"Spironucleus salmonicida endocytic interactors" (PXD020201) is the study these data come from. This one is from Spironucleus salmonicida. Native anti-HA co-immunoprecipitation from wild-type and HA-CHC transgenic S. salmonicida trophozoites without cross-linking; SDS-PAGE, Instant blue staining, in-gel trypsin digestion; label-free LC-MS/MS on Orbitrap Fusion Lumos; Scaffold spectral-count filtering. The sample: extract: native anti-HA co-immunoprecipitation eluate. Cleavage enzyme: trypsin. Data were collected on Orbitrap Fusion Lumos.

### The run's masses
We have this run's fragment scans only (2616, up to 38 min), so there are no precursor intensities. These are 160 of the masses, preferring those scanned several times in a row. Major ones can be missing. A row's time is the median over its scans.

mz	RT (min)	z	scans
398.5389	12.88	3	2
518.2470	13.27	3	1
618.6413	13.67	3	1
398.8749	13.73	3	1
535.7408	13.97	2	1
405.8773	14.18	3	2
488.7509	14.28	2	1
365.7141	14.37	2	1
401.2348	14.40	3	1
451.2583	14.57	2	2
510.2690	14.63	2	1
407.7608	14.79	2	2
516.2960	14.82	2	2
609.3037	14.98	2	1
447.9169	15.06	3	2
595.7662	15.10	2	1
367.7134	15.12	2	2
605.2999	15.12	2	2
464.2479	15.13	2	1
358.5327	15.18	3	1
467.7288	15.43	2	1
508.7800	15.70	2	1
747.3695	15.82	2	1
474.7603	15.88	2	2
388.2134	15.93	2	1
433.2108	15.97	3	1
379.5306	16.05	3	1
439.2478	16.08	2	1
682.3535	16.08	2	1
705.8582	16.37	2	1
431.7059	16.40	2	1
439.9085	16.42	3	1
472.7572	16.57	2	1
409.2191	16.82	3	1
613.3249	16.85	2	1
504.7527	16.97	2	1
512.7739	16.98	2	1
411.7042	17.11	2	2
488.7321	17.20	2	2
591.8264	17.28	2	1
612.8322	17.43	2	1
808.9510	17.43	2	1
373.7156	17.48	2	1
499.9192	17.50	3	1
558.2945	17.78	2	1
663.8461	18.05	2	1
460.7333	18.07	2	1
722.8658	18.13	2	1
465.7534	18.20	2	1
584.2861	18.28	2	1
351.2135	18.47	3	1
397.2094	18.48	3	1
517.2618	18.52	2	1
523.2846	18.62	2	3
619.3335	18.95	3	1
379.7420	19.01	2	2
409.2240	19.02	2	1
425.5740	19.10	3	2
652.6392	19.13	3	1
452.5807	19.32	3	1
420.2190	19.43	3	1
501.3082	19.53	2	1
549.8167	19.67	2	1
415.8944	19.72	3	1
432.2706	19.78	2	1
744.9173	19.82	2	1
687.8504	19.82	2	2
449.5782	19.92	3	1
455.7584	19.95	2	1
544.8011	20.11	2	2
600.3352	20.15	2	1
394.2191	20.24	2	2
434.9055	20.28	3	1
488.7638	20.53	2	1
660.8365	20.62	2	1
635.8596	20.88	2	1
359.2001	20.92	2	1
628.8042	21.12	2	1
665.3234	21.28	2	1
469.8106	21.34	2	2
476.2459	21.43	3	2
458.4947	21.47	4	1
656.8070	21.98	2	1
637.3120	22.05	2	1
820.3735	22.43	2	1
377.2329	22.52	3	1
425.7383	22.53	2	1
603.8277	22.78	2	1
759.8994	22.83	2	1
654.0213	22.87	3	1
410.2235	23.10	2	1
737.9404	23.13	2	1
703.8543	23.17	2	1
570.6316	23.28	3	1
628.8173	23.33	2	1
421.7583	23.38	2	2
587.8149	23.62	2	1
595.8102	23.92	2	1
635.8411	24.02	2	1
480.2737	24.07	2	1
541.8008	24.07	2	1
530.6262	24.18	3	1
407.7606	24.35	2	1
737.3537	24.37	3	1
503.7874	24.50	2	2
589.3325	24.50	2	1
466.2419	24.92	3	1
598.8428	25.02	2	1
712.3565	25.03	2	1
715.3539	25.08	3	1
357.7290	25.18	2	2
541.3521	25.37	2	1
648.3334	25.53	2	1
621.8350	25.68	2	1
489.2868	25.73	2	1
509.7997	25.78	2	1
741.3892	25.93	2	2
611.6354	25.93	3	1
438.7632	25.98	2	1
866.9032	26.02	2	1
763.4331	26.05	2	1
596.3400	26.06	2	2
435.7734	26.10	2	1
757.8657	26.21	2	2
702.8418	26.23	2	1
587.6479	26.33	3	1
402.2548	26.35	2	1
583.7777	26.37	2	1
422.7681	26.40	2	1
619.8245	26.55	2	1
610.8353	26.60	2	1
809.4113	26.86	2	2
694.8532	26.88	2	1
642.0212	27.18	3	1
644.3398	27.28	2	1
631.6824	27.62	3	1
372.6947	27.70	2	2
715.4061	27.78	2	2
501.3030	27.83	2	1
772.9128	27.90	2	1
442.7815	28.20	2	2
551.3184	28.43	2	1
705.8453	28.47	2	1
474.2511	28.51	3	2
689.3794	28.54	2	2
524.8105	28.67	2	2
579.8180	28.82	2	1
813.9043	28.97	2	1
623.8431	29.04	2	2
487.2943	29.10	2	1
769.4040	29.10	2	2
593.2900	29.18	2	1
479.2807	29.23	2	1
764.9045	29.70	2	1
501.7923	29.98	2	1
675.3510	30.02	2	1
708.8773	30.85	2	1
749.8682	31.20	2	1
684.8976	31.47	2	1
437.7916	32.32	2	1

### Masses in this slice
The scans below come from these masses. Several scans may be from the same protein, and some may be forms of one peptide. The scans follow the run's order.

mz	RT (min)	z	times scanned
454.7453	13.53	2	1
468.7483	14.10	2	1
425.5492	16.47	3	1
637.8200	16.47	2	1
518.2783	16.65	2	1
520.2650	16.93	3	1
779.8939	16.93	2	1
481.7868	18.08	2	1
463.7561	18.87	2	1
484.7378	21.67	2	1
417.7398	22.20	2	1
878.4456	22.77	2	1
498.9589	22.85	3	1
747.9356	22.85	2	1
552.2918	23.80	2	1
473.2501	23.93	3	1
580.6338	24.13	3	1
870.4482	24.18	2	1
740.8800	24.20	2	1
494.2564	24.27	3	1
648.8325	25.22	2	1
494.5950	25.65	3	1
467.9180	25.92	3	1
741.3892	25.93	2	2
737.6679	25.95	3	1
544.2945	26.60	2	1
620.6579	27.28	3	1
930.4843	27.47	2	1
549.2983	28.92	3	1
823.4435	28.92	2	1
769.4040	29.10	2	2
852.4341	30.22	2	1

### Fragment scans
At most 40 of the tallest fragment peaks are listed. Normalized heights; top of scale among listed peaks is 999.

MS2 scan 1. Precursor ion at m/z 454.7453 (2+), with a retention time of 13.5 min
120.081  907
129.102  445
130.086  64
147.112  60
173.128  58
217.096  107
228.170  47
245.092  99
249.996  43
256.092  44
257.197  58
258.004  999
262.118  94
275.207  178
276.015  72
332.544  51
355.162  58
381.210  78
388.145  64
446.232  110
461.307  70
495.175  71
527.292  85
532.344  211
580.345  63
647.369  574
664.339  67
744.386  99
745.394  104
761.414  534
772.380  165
Leading candidate: FNDASVKK (prob. 99%)
Labelled peaks: y1 +K (147.11), y2 +K (275.21), y4 +SV (461.31), y5 +A (532.34), y6 +D (647.37), y7 +N (761.41), y7^2+ (381.21), b2 +FN (262.12), y1-H2O (129.10), y1-NH3 (130.09), y2-H2O (257.20), y7-NH3 (744.39), b2-NH3 (245.09), precursor-NH3^2+ (446.23), internal VK (228.17), internal NDAS (388.15), imm F (120.08)

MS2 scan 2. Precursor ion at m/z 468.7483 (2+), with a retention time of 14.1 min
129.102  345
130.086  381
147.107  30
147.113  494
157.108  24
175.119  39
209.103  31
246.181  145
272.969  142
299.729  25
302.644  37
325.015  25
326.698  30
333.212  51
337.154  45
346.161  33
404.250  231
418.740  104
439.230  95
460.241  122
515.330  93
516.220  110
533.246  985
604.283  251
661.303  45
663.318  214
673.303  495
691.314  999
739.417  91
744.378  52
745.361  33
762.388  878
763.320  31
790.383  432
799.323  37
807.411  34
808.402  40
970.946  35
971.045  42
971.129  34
Leading candidate: RFNDASVK (prob. 98%)
Labelled peaks: y1 +K (147.11), y2 +V (246.18), y3 +S (333.21), y4 +A (404.25), b4 (533.25), b5 +A (604.28), b5^2+ (302.64), b6 +S (691.31), b6^2+ (346.16), b7 +V (790.38), y1-H2O (129.10), y1-NH3 (130.09), b4-NH3 (516.22), b6-H2O (673.30), b6-H2O^2+ (337.15), a6 (663.32), a7 (762.39)

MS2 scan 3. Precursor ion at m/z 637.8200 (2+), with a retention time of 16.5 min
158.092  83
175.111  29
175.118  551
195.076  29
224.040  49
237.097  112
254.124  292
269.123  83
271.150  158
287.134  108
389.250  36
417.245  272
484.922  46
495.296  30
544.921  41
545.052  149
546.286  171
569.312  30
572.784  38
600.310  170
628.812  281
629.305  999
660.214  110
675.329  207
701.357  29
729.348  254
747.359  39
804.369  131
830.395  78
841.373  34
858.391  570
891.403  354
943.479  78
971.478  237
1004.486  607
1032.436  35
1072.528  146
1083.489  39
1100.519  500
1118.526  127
Leading candidate: NRLSEEEIER (prob. 99%)
Labelled peaks: y1 +R (175.12), y3 +IE (417.25), y4 +E (546.29), y5 +E (675.33), y6 +E (804.37), y7 +S (891.40), y8 +L (1004.49), b2 +NR (271.15), b5 +LSE (600.31), b6 +E (729.35), b7 +E (858.39), b8 +I (971.48), b9 +E (1100.52), y1-NH3 (158.09), y2-NH3 (287.13), b2-NH3 (254.12), b7-NH3 (841.37), b9-NH3 (1083.49), a6 (701.36), a7 (830.40), a8 (943.48), a9 (1072.53), precursor-H2O^2+ (628.81), precursor-NH3^2+ (629.31)

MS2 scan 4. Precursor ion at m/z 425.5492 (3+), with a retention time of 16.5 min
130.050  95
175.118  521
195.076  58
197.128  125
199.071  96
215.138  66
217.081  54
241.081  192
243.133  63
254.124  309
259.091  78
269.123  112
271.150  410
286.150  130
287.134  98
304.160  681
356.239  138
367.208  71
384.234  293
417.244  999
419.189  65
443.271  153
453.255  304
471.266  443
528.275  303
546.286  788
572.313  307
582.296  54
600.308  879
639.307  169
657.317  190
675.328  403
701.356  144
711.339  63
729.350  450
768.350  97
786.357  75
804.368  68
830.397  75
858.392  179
The same neutral mass as scan 3, in a different charge state and at about the same time. Shared peaks include scan 3's b5, b6, b7, y1, y3, y4, y5 and y6.
Leading candidate: NRLSEEEIER (prob. 99%)
Labelled peaks: y1 +R (175.12), y2 +E (304.16), y3 +I (417.24), y4 +E (546.29), y5 +E (675.33), y6 +E (804.37), b2 +NR (271.15), b3 +L (384.23), b4 +S (471.27), b5 +E (600.31), b6 +E (729.35), b7 +E (858.39), y2-H2O (286.15), y2-NH3 (287.13), y4-H2O (528.28), y5-H2O (657.32), y6-H2O (786.36), b2-NH3 (254.12), b3-NH3 (367.21), b4-H2O (453.26), b5-H2O (582.30), b6-H2O (711.34), a3 (356.24), a4 (443.27), a5 (572.31), a6 (701.36), a7 (830.40), internal SE-H2O (199.07), internal EI-CO (215.14), internal SE (217.08), internal EE-H2O (241.08), internal EI (243.13), internal EE (259.09)

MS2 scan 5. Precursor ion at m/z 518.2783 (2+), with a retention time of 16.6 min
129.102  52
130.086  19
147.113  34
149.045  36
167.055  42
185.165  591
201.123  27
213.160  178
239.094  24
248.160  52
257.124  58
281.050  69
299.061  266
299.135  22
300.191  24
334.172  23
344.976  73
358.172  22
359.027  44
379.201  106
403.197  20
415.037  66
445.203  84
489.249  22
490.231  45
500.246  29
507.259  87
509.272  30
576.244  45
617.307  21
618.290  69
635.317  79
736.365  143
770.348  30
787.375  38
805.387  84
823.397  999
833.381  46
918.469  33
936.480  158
Leading candidate: VLSTQQMTK (prob. 99%)
Labelled peaks: y1 +K (147.11), y2 +T (248.16), y3 +M (379.20), y4 +Q (507.26), y5 +Q (635.32), y6 +T (736.37), y7 +S (823.40), y8 +L (936.48), b2 +VL (213.16), b3 +S (300.19), y1-H2O (129.10), y1-NH3 (130.09), y4-H2O (489.25), y4-NH3 (490.23), y5-H2O (617.31), y5-NH3 (618.29), y7-H2O (805.39), y7-H2O^2+ (403.20), y8-H2O (918.47), a2 (185.17), precursor-H2O^2+ (509.27), internal LS (201.12), internal QQ (257.12), internal TQQ (358.17), internal STQQ (445.20)

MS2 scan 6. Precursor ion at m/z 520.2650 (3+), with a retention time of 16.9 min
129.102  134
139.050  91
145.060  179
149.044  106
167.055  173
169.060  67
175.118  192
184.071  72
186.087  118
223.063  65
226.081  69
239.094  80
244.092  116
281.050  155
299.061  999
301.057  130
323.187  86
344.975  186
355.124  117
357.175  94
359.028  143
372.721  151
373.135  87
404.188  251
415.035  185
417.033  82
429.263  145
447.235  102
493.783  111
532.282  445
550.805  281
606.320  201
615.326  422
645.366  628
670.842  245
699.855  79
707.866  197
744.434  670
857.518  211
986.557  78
Leading candidate: GSGQENEIVIKNDR (prob. 99%)
Labelled peaks: y1 +R (175.12), y3 +ND (404.19), y4 +K (532.28), y5 +I (645.37), y5^2+ (323.19), y6 +V (744.43), y6^2+ (372.72), y7 +I (857.52), y7^2+ (429.26), y8 +E (986.56), y8^2+ (493.78), y9^2+ +N (550.81), y10^2+ +E (615.33), y12^2+ +GQ (707.87), b2 +GS (145.06), y10-H2O^2+ (606.32), y11-NH3^2+ (670.84), b3-H2O (184.07), internal GQ (186.09), internal EN-H2O (226.08), internal EN (244.09), internal ENE-H2O (355.12), internal NEI (357.18), internal ENE (373.14)

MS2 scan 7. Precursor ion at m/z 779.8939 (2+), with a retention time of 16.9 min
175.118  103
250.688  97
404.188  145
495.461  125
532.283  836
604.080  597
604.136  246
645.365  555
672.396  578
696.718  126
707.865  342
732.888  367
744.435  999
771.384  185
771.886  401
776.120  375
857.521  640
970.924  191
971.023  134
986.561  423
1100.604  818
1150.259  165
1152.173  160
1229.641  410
Same neutral mass as scan 6, in a different charge state and at about the same time. Recurring here: scan 6's y1, y3, y4, y5, y6, y7, y8 and y12^2+.
Leading candidate: GSGQENEIVIKNDR (prob. 99%)
Labelled peaks: y1 +R (175.12), y3 +ND (404.19), y4 +K (532.28), y5 +I (645.37), y6 +V (744.44), y7 +I (857.52), y8 +E (986.56), y9 +N (1100.60), y10 +E (1229.64), y12^2+ +GQ (707.87), precursor-NH3^2+ (771.38)

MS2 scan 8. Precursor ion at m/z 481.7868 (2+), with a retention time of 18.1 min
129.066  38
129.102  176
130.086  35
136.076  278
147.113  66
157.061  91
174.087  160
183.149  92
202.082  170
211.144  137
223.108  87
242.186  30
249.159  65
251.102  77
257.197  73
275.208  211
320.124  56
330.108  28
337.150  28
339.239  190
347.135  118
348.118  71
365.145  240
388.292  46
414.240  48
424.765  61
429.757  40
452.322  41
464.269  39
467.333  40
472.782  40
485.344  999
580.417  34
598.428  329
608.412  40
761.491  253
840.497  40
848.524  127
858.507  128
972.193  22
Leading candidate: NSYIPIKK (prob. 99%)
Labelled peaks: y1 +K (147.11), y2 +K (275.21), y3 +I (388.29), y4 +P (485.34), y5 +I (598.43), y6 +Y (761.49), y7 +S (848.52), y7^2+ (424.77), b2 +NS (202.08), b3 +Y (365.15), y1-H2O (129.10), y1-NH3 (130.09), y2-H2O (257.20), y4-H2O (467.33), b3-H2O (347.14), b3-NH3 (348.12), a2 (174.09), a3 (337.15), precursor-H2O^2+ (472.78), internal IP-CO (183.15), internal IP (211.14), internal SY-CO (223.11), internal IK (242.19), internal SY (251.10), internal PIK (339.24), internal IPIK (452.32), imm Y (136.08)

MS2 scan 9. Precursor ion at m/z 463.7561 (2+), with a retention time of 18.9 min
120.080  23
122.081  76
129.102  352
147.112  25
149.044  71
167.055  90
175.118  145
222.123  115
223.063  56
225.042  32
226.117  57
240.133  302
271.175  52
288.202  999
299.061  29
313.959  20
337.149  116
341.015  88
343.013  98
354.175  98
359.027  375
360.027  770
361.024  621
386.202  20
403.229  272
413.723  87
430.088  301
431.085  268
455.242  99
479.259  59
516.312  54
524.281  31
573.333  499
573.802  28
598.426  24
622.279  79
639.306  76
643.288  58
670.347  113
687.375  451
Leading candidate: [Gln->pyro-Glu]-QKNGIDLR (prob. 99%)
Labelled peaks: y1 +R (175.12), y2 +L (288.20), y3 +D (403.23), y4 +I (516.31), y5 +G (573.33), y6 +N (687.38), b2 +[Gln->pyro-Glu]-QK (240.13), b3 +N (354.18), b5 +GI (524.28), b6 +D (639.31), y2-NH3 (271.18), y3-NH3 (386.20), y6-NH3 (670.35), b2-H2O (222.12), b3-NH3 (337.15), b6-NH3 (622.28), precursor-NH3^2+ (455.24)

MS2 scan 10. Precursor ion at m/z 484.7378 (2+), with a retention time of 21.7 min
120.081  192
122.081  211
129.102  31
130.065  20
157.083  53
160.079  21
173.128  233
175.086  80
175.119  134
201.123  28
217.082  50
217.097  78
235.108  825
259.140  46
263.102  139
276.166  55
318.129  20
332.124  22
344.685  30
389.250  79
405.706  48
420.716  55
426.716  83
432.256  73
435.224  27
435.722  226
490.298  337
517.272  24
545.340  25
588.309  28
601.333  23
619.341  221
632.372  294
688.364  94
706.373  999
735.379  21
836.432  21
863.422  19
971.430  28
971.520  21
Leading candidate: DFSETLTR (prob. 99%)
Labelled peaks: y1 +R (175.12), y2 +T (276.17), y3 +L (389.25), y4 +T (490.30), y5 +E (619.34), y6 +S (706.37), b2 +DF (263.10), y2-NH3 (259.14), y5-H2O (601.33), y6-H2O (688.36), y6-H2O^2+ (344.69), b3-H2O (332.12), a2 (235.11), internal SE (217.08), internal SET (318.13), imm F (120.08)

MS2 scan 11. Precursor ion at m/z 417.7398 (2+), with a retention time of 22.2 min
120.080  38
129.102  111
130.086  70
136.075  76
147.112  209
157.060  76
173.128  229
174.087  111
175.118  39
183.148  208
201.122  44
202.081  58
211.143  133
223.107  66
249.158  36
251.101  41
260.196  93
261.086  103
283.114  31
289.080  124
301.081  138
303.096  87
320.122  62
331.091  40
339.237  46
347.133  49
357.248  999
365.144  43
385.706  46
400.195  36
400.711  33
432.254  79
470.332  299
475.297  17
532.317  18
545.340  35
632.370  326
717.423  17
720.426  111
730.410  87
Compared with scan 8, the neutral mass is about 128.09 Da lighter. Shared peaks include scan 8's b2, b3 and y1. Shifted by that mass: that scan's y3 to 260.20 (y2 here), y4 to 357.25 (y3 here), y5 to 470.33 (y4 here), y7 to 720.43 (y6 here).
Leading candidate: NSYIPIK (prob. 99%)
Labelled peaks: y1 +K (147.11), y2 +I (260.20), y3 +P (357.25), y4 +I (470.33), y6 +SY (720.43), b2 +NS (202.08), b3 +Y (365.14), y1-H2O (129.10), y1-NH3 (130.09), y3-H2O (339.24), b3-H2O (347.13), a2 (174.09), internal IP-CO (183.15), internal IP (211.14), internal SY-CO (223.11), internal SY (251.10), imm Y (136.08)

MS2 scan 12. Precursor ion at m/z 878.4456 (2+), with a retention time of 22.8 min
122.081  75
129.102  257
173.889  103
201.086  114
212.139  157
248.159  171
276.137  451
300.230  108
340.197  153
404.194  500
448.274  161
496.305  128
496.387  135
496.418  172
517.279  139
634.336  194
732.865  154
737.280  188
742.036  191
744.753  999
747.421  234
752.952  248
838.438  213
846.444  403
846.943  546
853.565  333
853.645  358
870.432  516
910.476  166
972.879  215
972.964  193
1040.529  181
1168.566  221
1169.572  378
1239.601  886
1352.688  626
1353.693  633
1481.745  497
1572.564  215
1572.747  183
Leading candidate: M[Oxidation]KQIAEEYLGETVTK (prob. 99%)
Labelled peaks: y2 +TK (248.16), y4 +TV (448.27), y6 +GE (634.34), y7 +L (747.42), y8 +Y (910.48), y10 +EE (1168.57), y11 +A (1239.60), y12 +I (1352.69), b2 +M[Oxidation]K (276.14), b3 +Q (404.19), b4 +I (517.28), y1-H2O (129.10), b2-CH4SO (212.14), b3-CH4SO (340.20), precursor-CH4SO^2+ (846.44), precursor-CH4SO^2+ isotope (846.94), y12 isotope (1353.69)

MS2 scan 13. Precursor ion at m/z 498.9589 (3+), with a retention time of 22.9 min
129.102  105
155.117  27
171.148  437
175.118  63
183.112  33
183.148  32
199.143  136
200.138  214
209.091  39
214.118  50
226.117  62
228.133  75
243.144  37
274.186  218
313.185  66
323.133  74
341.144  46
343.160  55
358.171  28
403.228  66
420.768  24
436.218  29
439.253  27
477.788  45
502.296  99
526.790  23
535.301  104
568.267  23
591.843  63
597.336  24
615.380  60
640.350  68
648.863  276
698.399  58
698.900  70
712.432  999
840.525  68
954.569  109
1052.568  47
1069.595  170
Leading candidate: VVNIDNKPIVEVR (prob. 99%)
Labelled peaks: y1 +R (175.12), y2 +V (274.19), y3 +E (403.23), y4 +V (502.30), y5 +I (615.38), y6 +P (712.43), y7 +K (840.53), y7^2+ (420.77), y8 +N (954.57), y8^2+ (477.79), y9 +D (1069.60), y9^2+ (535.30), y10^2+ +I (591.84), y11^2+ +N (648.86), y12^2+ +V (698.40), b2 +VV (199.14), b3 +N (313.19), y9-NH3 (1052.57), y9-NH3^2+ (526.79), y11-NH3^2+ (640.35), a2 (171.15), internal NI-CO (200.14), internal VN (214.12), internal NI (228.13), internal NK (243.14), internal NID (343.16), internal DNK (358.17), internal PIVE (439.25), y12^2+ isotope (698.90)

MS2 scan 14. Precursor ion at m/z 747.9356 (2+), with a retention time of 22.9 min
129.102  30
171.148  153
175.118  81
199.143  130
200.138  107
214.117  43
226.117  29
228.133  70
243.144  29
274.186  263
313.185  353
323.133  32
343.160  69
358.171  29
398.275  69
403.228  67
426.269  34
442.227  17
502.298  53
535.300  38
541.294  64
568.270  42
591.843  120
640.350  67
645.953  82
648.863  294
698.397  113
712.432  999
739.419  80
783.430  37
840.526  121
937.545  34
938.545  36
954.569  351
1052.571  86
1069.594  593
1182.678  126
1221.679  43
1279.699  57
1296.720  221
Same neutral mass as scan 13, in a different charge state and at about the same time. Recurring here: scan 13's y6, y7, y8, y9, y9^2+, y10^2+, y11^2+ and y12^2+.
Leading candidate: VVNIDNKPIVEVR (prob. 99%)
Labelled peaks: y1 +R (175.12), y2 +V (274.19), y3 +E (403.23), y4 +V (502.30), y6 +PI (712.43), y7 +K (840.53), y8 +N (954.57), y9 +D (1069.59), y9^2+ (535.30), y10 +I (1182.68), y10^2+ (591.84), y11 +N (1296.72), y11^2+ (648.86), y12^2+ +V (698.40), b2 +VV (199.14), b3 +N (313.19), b4 +I (426.27), b5 +D (541.29), b7 +NK (783.43), b11 (1221.68), y8-NH3 (937.55), y9-NH3 (1052.57), y11-NH3 (1279.70), y11-NH3^2+ (640.35), a2 (171.15), a4 (398.28), precursor-NH3^2+ (739.42), internal NI-CO (200.14), internal VN (214.12), internal NI (228.13), internal NK (243.14), internal NID (343.16), internal DNK (358.17), internal VNID (442.23), y8-NH3 isotope (938.55)

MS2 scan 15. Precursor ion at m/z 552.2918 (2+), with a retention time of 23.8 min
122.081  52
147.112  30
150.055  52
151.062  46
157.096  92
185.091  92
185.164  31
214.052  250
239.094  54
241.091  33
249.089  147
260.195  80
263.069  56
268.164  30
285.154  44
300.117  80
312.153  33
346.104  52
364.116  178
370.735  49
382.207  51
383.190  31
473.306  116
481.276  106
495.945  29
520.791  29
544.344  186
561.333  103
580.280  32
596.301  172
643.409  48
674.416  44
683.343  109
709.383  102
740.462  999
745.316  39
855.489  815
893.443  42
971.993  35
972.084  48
Leading candidate: TM[Oxidation]DPVANVLK (prob. 99%)
Labelled peaks: y1 +K (147.11), y2 +L (260.20), y4 +NV (473.31), y5 +A (544.34), y6 +V (643.41), y7 +P (740.46), y7^2+ (370.74), y8 +D (855.49), b2 +TM[Oxidation] (249.09), b3 +D (364.12), b7 (745.32), b2-CH4SO (185.09), b3-CH4SO (300.12), b3-H2O (346.10), internal M[Oxidation]D (263.07), internal PVA (268.16), internal VAN (285.15), internal DPV (312.15), internal PVAN (382.21), internal DPVA (383.19), internal PVANV (481.28)

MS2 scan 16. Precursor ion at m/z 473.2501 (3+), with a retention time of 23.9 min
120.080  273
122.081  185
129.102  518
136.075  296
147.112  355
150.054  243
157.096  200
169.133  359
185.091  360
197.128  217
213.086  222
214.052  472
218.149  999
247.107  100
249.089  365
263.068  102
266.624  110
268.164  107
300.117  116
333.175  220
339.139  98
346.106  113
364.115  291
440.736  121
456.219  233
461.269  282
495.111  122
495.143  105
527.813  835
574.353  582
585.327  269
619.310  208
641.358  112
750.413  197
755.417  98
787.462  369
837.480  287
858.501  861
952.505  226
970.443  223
Relative to scan 15, the neutral mass is about 314.16 Da heavier. Shared peaks include that scan's b2, b3 and y1. Moved by the same mass, divided by the ion's charge: scan 15's y2 to 574.35 (y5 here), y4 to 787.46 (y7 here), y5 to 858.50 (y8 here), y7^2+ to 527.81 (y10^2+ here).
Leading candidate: TM[Oxidation]DPVANVLKDAK (prob. 99%)
Labelled peaks: y1 +K (147.11), y2 +A (218.15), y3 +D (333.18), y4 +K (461.27), y5 +L (574.35), y7 +NV (787.46), y8 +A (858.50), y10^2+ +PV (527.81), y11^2+ +D (585.33), b2 +TM[Oxidation] (249.09), b3 +D (364.12), y1-H2O (129.10), b2-CH4SO (185.09), b3-CH4SO (300.12), b3-H2O (346.11), internal PV-CO (169.13), internal PV (197.13), internal DP (213.09), internal M[Oxidation]D (263.07), internal PVA (268.16)

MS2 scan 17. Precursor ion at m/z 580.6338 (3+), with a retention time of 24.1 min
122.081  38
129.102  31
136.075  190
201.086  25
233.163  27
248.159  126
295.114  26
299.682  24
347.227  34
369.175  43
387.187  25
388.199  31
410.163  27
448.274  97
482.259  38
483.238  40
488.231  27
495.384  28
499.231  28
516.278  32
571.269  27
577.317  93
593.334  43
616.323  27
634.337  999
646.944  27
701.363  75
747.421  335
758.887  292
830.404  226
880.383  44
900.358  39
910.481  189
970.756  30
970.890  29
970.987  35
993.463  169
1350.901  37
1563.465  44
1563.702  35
Compared with scan 12, the neutral mass is about 16.00 Da lighter. The peaks in common include scan 12's y2, y4, y6, y7 and y8. Moved by the same mass: scan 12's b3 to 388.20.
Leading candidate: MKQIAEEYLGETVTK (prob. 99%)
Labelled peaks: y2 +TK (248.16), y3 +V (347.23), y4 +T (448.27), y5 +E (577.32), y6 +G (634.34), y7 +L (747.42), y8 +Y (910.48), b3 +MKQ (388.20), b6 +IAE (701.36), b7 +E (830.40), b8 +Y (993.46), y1-H2O (129.10), y6-H2O (616.32), b8-H2O^2+ (488.23), internal AE (201.09), internal GETV (387.19), imm Y (136.08)

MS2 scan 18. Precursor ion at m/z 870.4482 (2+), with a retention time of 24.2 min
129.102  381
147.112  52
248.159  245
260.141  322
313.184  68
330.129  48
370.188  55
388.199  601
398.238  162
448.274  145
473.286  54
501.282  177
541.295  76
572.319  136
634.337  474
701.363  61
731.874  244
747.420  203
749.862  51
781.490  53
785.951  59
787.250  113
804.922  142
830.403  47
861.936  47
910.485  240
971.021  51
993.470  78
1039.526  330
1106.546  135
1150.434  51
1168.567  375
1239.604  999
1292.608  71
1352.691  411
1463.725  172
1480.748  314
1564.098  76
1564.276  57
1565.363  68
Same neutral mass as scan 17, at another charge and at about the same time. The peaks in common include that scan's b6, b7, b8, y2, y4, y6, y7 and y8.
Leading candidate: MKQIAEEYLGETVTK (prob. 99%)
Labelled peaks: y1 +K (147.11), y2 +T (248.16), y4 +TV (448.27), y6 +GE (634.34), y7 +L (747.42), y8 +Y (910.49), y9 +E (1039.53), y10 +E (1168.57), y11 +A (1239.60), y12 +I (1352.69), y13 +Q (1480.75), y14^2+ +K (804.92), b2 +MK (260.14), b3 +Q (388.20), b4 +I (501.28), b5 +A (572.32), b6 +E (701.36), b7 +E (830.40), b8 +Y (993.47), b9 +L (1106.55), b11 +GE (1292.61), y1-H2O (129.10), y13-NH3 (1463.73), y13-H2O^2+ (731.87), b3-H2O (370.19), a4 (473.29), precursor-NH3^2+ (861.94), internal QIA (313.18), internal AEE (330.13)

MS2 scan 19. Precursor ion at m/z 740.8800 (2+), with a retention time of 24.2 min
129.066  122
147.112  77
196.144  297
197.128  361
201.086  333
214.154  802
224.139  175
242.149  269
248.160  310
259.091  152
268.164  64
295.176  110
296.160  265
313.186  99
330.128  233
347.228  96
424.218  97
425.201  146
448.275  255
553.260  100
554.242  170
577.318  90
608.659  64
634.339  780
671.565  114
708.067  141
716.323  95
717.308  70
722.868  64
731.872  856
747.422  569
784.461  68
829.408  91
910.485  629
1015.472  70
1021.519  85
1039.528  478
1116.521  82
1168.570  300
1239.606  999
Compared with scan 17, this peptide measures about 259.13 Da lighter. The peaks in common include scan 17's y2, y3, y4, y5, y6, y7 and y8.
Leading candidate: QIAEEYLGETVTK (prob. 99%)
Labelled peaks: y1 +K (147.11), y2 +T (248.16), y3 +V (347.23), y4 +T (448.28), y5 +E (577.32), y6 +G (634.34), y7 +L (747.42), y8 +Y (910.49), y9 +E (1039.53), y10 +E (1168.57), y11 +A (1239.61), b2 +QI (242.15), b3 +A (313.19), y9-H2O (1021.52), b2-H2O (224.14), b3-H2O (295.18), b3-NH3 (296.16), b4-H2O (424.22), b4-NH3 (425.20), b5-H2O (553.26), b5-NH3 (554.24), b6-H2O (716.32), b6-NH3 (717.31), b7-H2O (829.41), b9-H2O (1015.47), b10-H2O (1116.52), a2 (214.15), precursor-H2O^2+ (731.87), internal AE (201.09), internal EE (259.09), internal AEE (330.13)

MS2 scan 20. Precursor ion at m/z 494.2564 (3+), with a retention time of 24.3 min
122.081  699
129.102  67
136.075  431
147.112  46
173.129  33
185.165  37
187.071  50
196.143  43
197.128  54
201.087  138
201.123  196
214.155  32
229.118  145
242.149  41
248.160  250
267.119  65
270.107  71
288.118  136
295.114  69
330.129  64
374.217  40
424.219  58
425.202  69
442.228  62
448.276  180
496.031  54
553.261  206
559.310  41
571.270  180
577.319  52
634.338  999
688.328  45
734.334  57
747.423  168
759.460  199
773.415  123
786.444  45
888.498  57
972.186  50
The same neutral mass as scan 19, in a different charge state and at about the same time. Shared peaks include that scan's b2, y1, y2, y4, y5, y6 and y7.
Leading candidate: QIAEEYLGETVTK (prob. 99%)
Labelled peaks: y1 +K (147.11), y2 +T (248.16), y4 +TV (448.28), y5 +E (577.32), y6 +G (634.34), y7 +L (747.42), y7^2+ (374.22), b2 +QI (242.15), b4 +AE (442.23), b5 +E (571.27), b6 +Y (734.33), y1-H2O (129.10), y5-H2O (559.31), b4-H2O (424.22), b4-NH3 (425.20), b5-H2O (553.26), a2 (214.16), internal TV-CO (173.13), internal GE (187.07), internal AE (201.09), internal TV (201.12), internal GET-H2O (270.11), internal GET (288.12), internal AEE (330.13), imm Y (136.08)

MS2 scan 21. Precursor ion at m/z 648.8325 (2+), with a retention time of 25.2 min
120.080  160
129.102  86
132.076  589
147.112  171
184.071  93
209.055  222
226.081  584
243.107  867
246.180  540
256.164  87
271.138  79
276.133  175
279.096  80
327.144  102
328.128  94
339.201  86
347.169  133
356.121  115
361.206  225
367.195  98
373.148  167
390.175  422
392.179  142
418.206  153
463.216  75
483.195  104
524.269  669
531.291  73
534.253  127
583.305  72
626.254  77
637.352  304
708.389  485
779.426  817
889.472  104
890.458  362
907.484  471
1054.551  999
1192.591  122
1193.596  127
Leading candidate: NQFQAAIYDVK (prob. 99%)
Labelled peaks: y1 +K (147.11), y2 +V (246.18), y3 +D (361.21), y4 +Y (524.27), y5 +I (637.35), y6 +A (708.39), y7 +A (779.43), y8 +Q (907.48), y9 +F (1054.55), b2 +NQ (243.11), b3 +F (390.18), y1-H2O (129.10), y8-H2O (889.47), y8-NH3 (890.46), b2-NH3 (226.08), b3-NH3 (373.15), internal AAI (256.16), internal QAA (271.14), internal QF (276.13), internal YD (279.10), internal FQA (347.17), internal IYD (392.18), internal FQAA (418.21), internal AIYD (463.22), imm F (120.08)

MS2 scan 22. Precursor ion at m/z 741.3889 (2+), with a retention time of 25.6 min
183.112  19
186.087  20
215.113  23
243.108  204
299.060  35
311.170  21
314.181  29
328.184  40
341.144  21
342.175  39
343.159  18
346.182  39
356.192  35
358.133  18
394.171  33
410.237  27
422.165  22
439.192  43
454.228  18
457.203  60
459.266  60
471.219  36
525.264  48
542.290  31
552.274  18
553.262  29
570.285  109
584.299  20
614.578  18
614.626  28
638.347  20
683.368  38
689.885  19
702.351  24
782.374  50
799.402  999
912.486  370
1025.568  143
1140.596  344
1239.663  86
Leading candidate: GGQVDIIPNEIGNR (prob. 99%)
Labelled peaks: y3 +GNR (346.18), y4 +I (459.27), y6 +NE (702.35), y7 +P (799.40), y8 +I (912.49), y9 +I (1025.57), y10 +D (1140.60), y11 +V (1239.66), b3 +GGQ (243.11), b4 +V (342.18), b5 +D (457.20), b6 +I (570.29), b7 +I (683.37), y7-NH3 (782.37), b5-H2O (439.19), b6-H2O (552.27), b6-NH3 (553.26), a3 (215.11), a4 (314.18), a6 (542.29), internal GQ (186.09), internal VDI (328.18), internal PNE (341.14), internal QVD (343.16), internal IPNE (454.23)

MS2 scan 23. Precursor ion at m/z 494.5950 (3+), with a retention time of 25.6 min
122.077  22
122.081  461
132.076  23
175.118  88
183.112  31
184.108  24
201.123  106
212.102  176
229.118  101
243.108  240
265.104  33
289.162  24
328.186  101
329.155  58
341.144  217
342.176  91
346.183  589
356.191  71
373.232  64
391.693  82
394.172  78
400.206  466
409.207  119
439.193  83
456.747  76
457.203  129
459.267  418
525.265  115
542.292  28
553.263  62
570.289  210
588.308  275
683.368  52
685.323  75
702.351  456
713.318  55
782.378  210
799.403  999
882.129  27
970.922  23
Same neutral mass as scan 22, in a different charge state and at about the same time. The peaks in common include scan 22's b4, b5, b6, b7, y3, y4, y6 and y7.
Leading candidate: GGQVDIIPNEIGNR (prob. 99%)
Labelled peaks: y1 +R (175.12), y2 +N (289.16), y3 +G (346.18), y4 +I (459.27), y5 +E (588.31), y6 +N (702.35), y7 +P (799.40), y7^2+ (400.21), y8^2+ +I (456.75), b3 +GGQ (243.11), b4 +V (342.18), b5 +D (457.20), b6 +I (570.29), b7 +I (683.37), y3-NH3 (329.16), y6-NH3 (685.32), y7-NH3 (782.38), y7-NH3^2+ (391.69), b5-H2O (439.19), b6-NH3 (553.26), a6 (542.29), internal PN-CO (184.11), internal DI-CO (201.12), internal PN (212.10), internal DI (229.12), internal VDI (328.19), internal PNE (341.14)

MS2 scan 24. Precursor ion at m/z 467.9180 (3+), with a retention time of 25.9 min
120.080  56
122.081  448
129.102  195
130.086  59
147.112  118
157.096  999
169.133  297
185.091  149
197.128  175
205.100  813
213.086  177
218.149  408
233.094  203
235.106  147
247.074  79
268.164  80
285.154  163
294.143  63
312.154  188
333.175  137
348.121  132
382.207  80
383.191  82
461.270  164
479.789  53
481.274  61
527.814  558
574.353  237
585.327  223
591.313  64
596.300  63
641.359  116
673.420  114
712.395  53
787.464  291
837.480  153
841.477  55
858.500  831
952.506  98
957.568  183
Against scan 16, the neutral mass is about 16.00 Da lighter. The peaks in common include scan 16's y2, y3, y4, y5, y7, y8, y10^2+ and y11^2+. Shifted by that mass: scan 16's b2 to 233.09, b3 to 348.12.
Leading candidate: TMDPVANVLKDAK (prob. 99%)
Labelled peaks: y1 +K (147.11), y2 +A (218.15), y3 +D (333.18), y4 +K (461.27), y5 +L (574.35), y6 +V (673.42), y7 +N (787.46), y8 +A (858.50), y9 +V (957.57), y10^2+ +P (527.81), y11^2+ +D (585.33), b2 +TM (233.09), b3 +D (348.12), y1-H2O (129.10), y1-NH3 (130.09), y8-NH3 (841.48), a2 (205.10), internal PV-CO (169.13), internal DP-CO (185.09), internal PV (197.13), internal DP (213.09), internal MD (247.07), internal PVA (268.16), internal VAN (285.15), internal DPV (312.15), internal PVAN (382.21), internal DPVA (383.19), internal PVANV (481.27)

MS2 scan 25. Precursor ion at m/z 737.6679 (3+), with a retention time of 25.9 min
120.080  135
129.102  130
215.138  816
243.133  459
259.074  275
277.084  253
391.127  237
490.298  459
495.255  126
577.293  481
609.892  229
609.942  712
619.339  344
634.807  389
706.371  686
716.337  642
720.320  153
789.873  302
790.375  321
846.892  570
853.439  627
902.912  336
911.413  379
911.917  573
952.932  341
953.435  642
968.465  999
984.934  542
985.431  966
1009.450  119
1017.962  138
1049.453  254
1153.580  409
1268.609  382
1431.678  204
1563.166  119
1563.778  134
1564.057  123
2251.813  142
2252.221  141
Compared with scan 10, the neutral mass is about 1242.52 Da heavier. Shared peaks include scan 10's y4, y5 and y6.
Leading candidate: LEM[Oxidation]ENFYDGKDFSETLTR (prob. 99%)
Labelled peaks: y4 (490.30), y5 +E (619.34), y6 +S (706.37), y7 +F (853.44), y8 +D (968.47), y10 +GK (1153.58), y10^2+ (577.29), y11 +D (1268.61), y11^2+ (634.81), y12 +Y (1431.68), y12^2+ (716.34), y13^2+ +F (789.87), y14^2+ +N (846.89), y15^2+ +E (911.41), y16^2+ +M[Oxidation] (984.93), y17^2+ +E (1049.45), b2 +LE (243.13), y16-CH4SO^2+ (952.93), a2 (215.14), internal EM[Oxidation]-H2O (259.07), internal EM[Oxidation] (277.08), internal M[Oxidation]EN (391.13), imm F (120.08), y13^2+ isotope (790.38), y15^2+ isotope (911.92), y16-CH4SO^2+ isotope (953.44), y16^2+ isotope (985.43)

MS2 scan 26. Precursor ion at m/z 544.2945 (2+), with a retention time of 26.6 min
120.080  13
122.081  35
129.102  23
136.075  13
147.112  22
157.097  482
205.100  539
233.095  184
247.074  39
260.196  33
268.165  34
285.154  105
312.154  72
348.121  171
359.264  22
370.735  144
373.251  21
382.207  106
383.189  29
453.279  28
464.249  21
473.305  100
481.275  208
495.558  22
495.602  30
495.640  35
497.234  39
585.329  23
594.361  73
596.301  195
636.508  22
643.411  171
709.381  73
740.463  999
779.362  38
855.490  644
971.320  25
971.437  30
Against scan 15, the neutral mass is about 15.99 Da lighter. Shared peaks include scan 15's y1, y2, y4, y6, y7, y7^2+ and y8. Shifted by that mass: scan 15's b2 to 233.10, b3 to 348.12.
Leading candidate: TMDPVANVLK (prob. 99%)
Labelled peaks: y1 +K (147.11), y2 +L (260.20), y3 +V (359.26), y4 +N (473.31), y6 +VA (643.41), y7 +P (740.46), y7^2+ (370.74), y8 +D (855.49), b2 +TM (233.10), b3 +D (348.12), y1-H2O (129.10), a2 (205.10), internal MD (247.07), internal PVA (268.17), internal VAN (285.15), internal DPV (312.15), internal PVAN (382.21), internal DPVA (383.19), internal PVANV (481.28), internal PVANVL (594.36)

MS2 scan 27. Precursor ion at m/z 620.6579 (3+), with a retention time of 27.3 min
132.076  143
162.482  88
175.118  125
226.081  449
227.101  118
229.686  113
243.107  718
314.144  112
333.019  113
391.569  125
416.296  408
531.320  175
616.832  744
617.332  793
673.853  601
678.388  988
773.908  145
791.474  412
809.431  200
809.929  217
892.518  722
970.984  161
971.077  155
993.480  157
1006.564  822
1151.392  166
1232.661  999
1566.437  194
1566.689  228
Leading candidate: NQASLNPENTIFDIKR (prob. 99%)
Labelled peaks: y1 +R (175.12), y3 +IK (416.30), y4 +D (531.32), y5 +F (678.39), y6 +I (791.47), y7 +T (892.52), y8 +N (1006.56), y10 +PE (1232.66), y10^2+ (616.83), y11^2+ +N (673.85), y13^2+ +SL (773.91), y14^2+ +A (809.43), b2 +NQ (243.11), b3 +A (314.14), b2-NH3 (226.08), internal PE (227.10), y10^2+ isotope (617.33), y14^2+ isotope (809.93)

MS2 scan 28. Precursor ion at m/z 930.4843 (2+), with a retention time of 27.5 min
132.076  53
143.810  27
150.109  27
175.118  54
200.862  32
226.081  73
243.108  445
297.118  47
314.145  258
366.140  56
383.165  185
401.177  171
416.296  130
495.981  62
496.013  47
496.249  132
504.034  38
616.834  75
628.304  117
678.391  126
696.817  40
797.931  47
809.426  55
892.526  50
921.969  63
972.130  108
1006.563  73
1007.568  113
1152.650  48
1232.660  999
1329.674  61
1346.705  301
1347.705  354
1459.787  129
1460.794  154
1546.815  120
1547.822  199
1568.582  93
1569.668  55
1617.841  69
The same neutral mass as scan 27, at another charge and at about the same time. Shared peaks include that scan's y1, y3, y5, y7, y8, y10, y10^2+ and y14^2+.
Leading candidate: NQASLNPENTIFDIKR (prob. 99%)
Labelled peaks: y1 +R (175.12), y3 +IK (416.30), y5 +FD (678.39), y7 +TI (892.53), y8 +N (1006.56), y10 +PE (1232.66), y10^2+ (616.83), y11 +N (1346.71), y12 +L (1459.79), y13 +S (1546.82), y14 +A (1617.84), y14^2+ (809.43), b2 +NQ (243.11), b3 +A (314.15), b4 +S (401.18), b6 +LN (628.30), y11-NH3 (1329.67), b2-NH3 (226.08), b3-NH3 (297.12), b4-H2O (383.17), b5-H2O (496.25), precursor-NH3^2+ (921.97), y11 isotope (1347.71), y12 isotope (1460.79), y13 isotope (1547.82)

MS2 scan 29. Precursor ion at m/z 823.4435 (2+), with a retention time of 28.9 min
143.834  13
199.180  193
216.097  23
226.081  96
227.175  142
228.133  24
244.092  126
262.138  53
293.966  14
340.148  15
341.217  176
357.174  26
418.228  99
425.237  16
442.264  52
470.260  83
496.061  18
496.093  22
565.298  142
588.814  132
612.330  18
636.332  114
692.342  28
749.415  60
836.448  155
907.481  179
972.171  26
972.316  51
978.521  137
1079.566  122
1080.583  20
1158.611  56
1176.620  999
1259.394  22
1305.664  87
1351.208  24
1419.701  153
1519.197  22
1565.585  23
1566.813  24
Leading candidate: IINEPTAASLAFGVDK (prob. 99%)
Labelled peaks: y2 +DK (262.14), y4 +GV (418.23), y5 +F (565.30), y6 +A (636.33), y7 +L (749.42), y8 +S (836.45), y9 +A (907.48), y10 +A (978.52), y11 +T (1079.57), y12 +P (1176.62), y12^2+ (588.81), y13 +E (1305.66), y14 +N (1419.70), b2 +II (227.18), b3 +N (341.22), b4 +E (470.26), y12-H2O (1158.61), a2 (199.18), a4 (442.26), internal NE-CO (216.10), internal NE-H2O (226.08), internal IN (228.13), internal NE (244.09), internal INE (357.17)

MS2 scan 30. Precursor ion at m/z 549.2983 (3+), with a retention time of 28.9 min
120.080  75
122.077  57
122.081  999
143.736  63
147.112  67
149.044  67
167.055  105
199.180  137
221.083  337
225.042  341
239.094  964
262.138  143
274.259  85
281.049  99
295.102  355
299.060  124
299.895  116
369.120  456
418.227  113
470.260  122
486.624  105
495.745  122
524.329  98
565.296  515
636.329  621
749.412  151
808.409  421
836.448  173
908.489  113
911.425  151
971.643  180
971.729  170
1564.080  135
Same neutral mass as scan 29, in a different charge state and at about the same time. Recurring here: scan 29's b4, y2, y4, y5, y6, y7 and y8.
Leading candidate: IINEPTAASLAFGVDK (prob. 99%)
Labelled peaks: y1 +K (147.11), y2 +D (262.14), y4 +GV (418.23), y5 +F (565.30), y6 +A (636.33), y7 +L (749.41), y8 +S (836.45), b4 (470.26), a2 (199.18), imm F (120.08)

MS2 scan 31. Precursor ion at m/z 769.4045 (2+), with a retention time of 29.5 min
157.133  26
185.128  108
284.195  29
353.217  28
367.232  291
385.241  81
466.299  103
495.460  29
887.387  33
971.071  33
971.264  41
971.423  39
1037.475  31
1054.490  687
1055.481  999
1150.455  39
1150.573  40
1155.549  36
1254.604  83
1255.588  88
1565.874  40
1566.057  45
Leading candidate: AIVTVPAYFSDAQR (prob. 90%)
Labelled peaks: y9 (1054.49), y11 +TV (1254.60), b2 +AI (185.13), b3 +V (284.20), b4 +T (385.24), b4-H2O (367.23), b5-H2O (466.30), a2 (157.13)

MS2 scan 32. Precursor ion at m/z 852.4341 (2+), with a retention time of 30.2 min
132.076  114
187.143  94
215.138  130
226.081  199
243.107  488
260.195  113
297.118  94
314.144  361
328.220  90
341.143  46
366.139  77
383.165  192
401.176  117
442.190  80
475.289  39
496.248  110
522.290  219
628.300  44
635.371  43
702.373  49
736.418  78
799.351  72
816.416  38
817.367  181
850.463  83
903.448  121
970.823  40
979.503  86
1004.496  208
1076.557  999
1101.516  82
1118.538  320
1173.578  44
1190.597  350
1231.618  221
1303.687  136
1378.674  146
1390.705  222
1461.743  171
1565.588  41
Against scan 27, the neutral mass is about 156.10 Da lighter. Shared peaks include that scan's b2 and b3. Moved by the same mass: that scan's y3 to 260.20 (y2 here), y5 to 522.29 (y4 here), y6 to 635.37 (y5 here), y7 to 736.42 (y6 here), y8 to 850.46 (y7 here).
Leading candidate: NQASLNPENTIFDIK (prob. 99%)
Labelled peaks: y2 +IK (260.20), y4 +FD (522.29), y5 +I (635.37), y6 +T (736.42), y7 +N (850.46), y8 +E (979.50), y9 +P (1076.56), y10 +N (1190.60), y11 +L (1303.69), y12 +S (1390.71), y13 +A (1461.74), b2 +NQ (243.11), b3 +A (314.14), b4 +S (401.18), b6 +LN (628.30), y10-NH3 (1173.58), b2-NH3 (226.08), b3-NH3 (297.12), b4-H2O (383.17), b5-H2O (496.25), internal TI-CO (187.14), internal TI (215.14), internal NPE (341.14), internal PENT (442.19)

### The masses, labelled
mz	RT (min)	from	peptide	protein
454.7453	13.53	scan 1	FNDASVKK	Heat shock protein 70 (A0A9P8RYE9)
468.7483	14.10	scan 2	RFNDASVK	Heat shock protein 70 (A0A9P8RYE9)
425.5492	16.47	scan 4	NRLSEEEIER	Heat shock protein 70 (A0A9P8RYE9)
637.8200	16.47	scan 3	NRLSEEEIER	Heat shock protein 70 (A0A9P8RYE9)
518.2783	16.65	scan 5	VLSTQQMTK	Heat shock protein 70 (A0A9P8RYE9)
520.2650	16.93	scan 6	GSGQENEIVIKNDR	Heat shock protein 70 (A0A9P8RYE9)
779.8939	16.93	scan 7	GSGQENEIVIKNDR	Heat shock protein 70 (A0A9P8RYE9)
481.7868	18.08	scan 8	NSYIPIKK	Heat shock protein 70 (A0A9P8RYE9)
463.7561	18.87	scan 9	[Gln->pyro-Glu]-QKNGIDLR	Heat shock protein 70 (A0A9P8RYE9)
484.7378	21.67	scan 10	DFSETLTR	Heat shock protein 70 (A0A9P8RYE9)
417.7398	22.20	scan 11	NSYIPIK	Heat shock protein 70 (A0A9P8RYE9)
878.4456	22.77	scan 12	M[Oxidation]KQIAEEYLGETVTK	Heat shock protein 70 (A0A9P8RYE9)
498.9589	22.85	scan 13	VVNIDNKPIVEVR	Heat shock protein 70 (A0A9P8RYE9)
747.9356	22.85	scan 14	VVNIDNKPIVEVR	Heat shock protein 70 (A0A9P8RYE9)
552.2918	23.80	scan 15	TM[Oxidation]DPVANVLK	Heat shock protein 70 (A0A9P8RYE9)
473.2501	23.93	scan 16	TM[Oxidation]DPVANVLKDAK	Heat shock protein 70 (A0A9P8RYE9)
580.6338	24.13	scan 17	MKQIAEEYLGETVTK	Heat shock protein 70 (A0A9P8RYE9)
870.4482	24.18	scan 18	MKQIAEEYLGETVTK	Heat shock protein 70 (A0A9P8RYE9)
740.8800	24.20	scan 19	QIAEEYLGETVTK	Heat shock protein 70 (A0A9P8RYE9)
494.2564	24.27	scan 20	QIAEEYLGETVTK	Heat shock protein 70 (A0A9P8RYE9)
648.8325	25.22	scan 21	NQFQAAIYDVK	Heat shock protein 70 (A0A9P8RYE9)
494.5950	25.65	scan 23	GGQVDIIPNEIGNR	Heat shock protein 70 (A0A9P8RYE9)
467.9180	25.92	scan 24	TMDPVANVLKDAK	Heat shock protein 70 (A0A9P8RYE9)
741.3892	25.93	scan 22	GGQVDIIPNEIGNR	Heat shock protein 70 (A0A9P8RYE9)
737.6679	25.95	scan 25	LEM[Oxidation]ENFYDGKDFSETLTR	Heat shock protein 70 (A0A9P8RYE9)
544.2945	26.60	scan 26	TMDPVANVLK	Heat shock protein 70 (A0A9P8RYE9)
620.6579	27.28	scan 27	NQASLNPENTIFDIKR	Heat shock protein 70 (A0A9P8RYE9)
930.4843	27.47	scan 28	NQASLNPENTIFDIKR	Heat shock protein 70 (A0A9P8RYE9)
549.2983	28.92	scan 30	IINEPTAASLAFGVDK	Heat shock protein 70 (A0A9P8RYE9)
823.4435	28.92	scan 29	IINEPTAASLAFGVDK	Heat shock protein 70 (A0A9P8RYE9)
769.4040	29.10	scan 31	AIVTVPAYFSDAQR	Heat shock protein 70 (A0A9P8RYE9)
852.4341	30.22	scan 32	NQASLNPENTIFDIK	Heat shock protein 70 (A0A9P8RYE9)

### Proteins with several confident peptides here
- Scans 1, 2, 3, 4, 5, 6, 7, 8, 9, 10, 11, 12, 13, 14, 15, 16, 17, 18, 19, 20, 21, 22, 23, 24, 25, 26, 27, 28, 29, 30, 31 and 32: 21 peptides of Heat shock protein 70 (SS50377_23526, A0A9P8RYE9). These scans cover residues 27-40, 62-77, 82-90, 99-111, 138-166, 183-198, 256-263, 284-310, 324-336, 424-431, 501-524 and 547-557 of its 641 residues.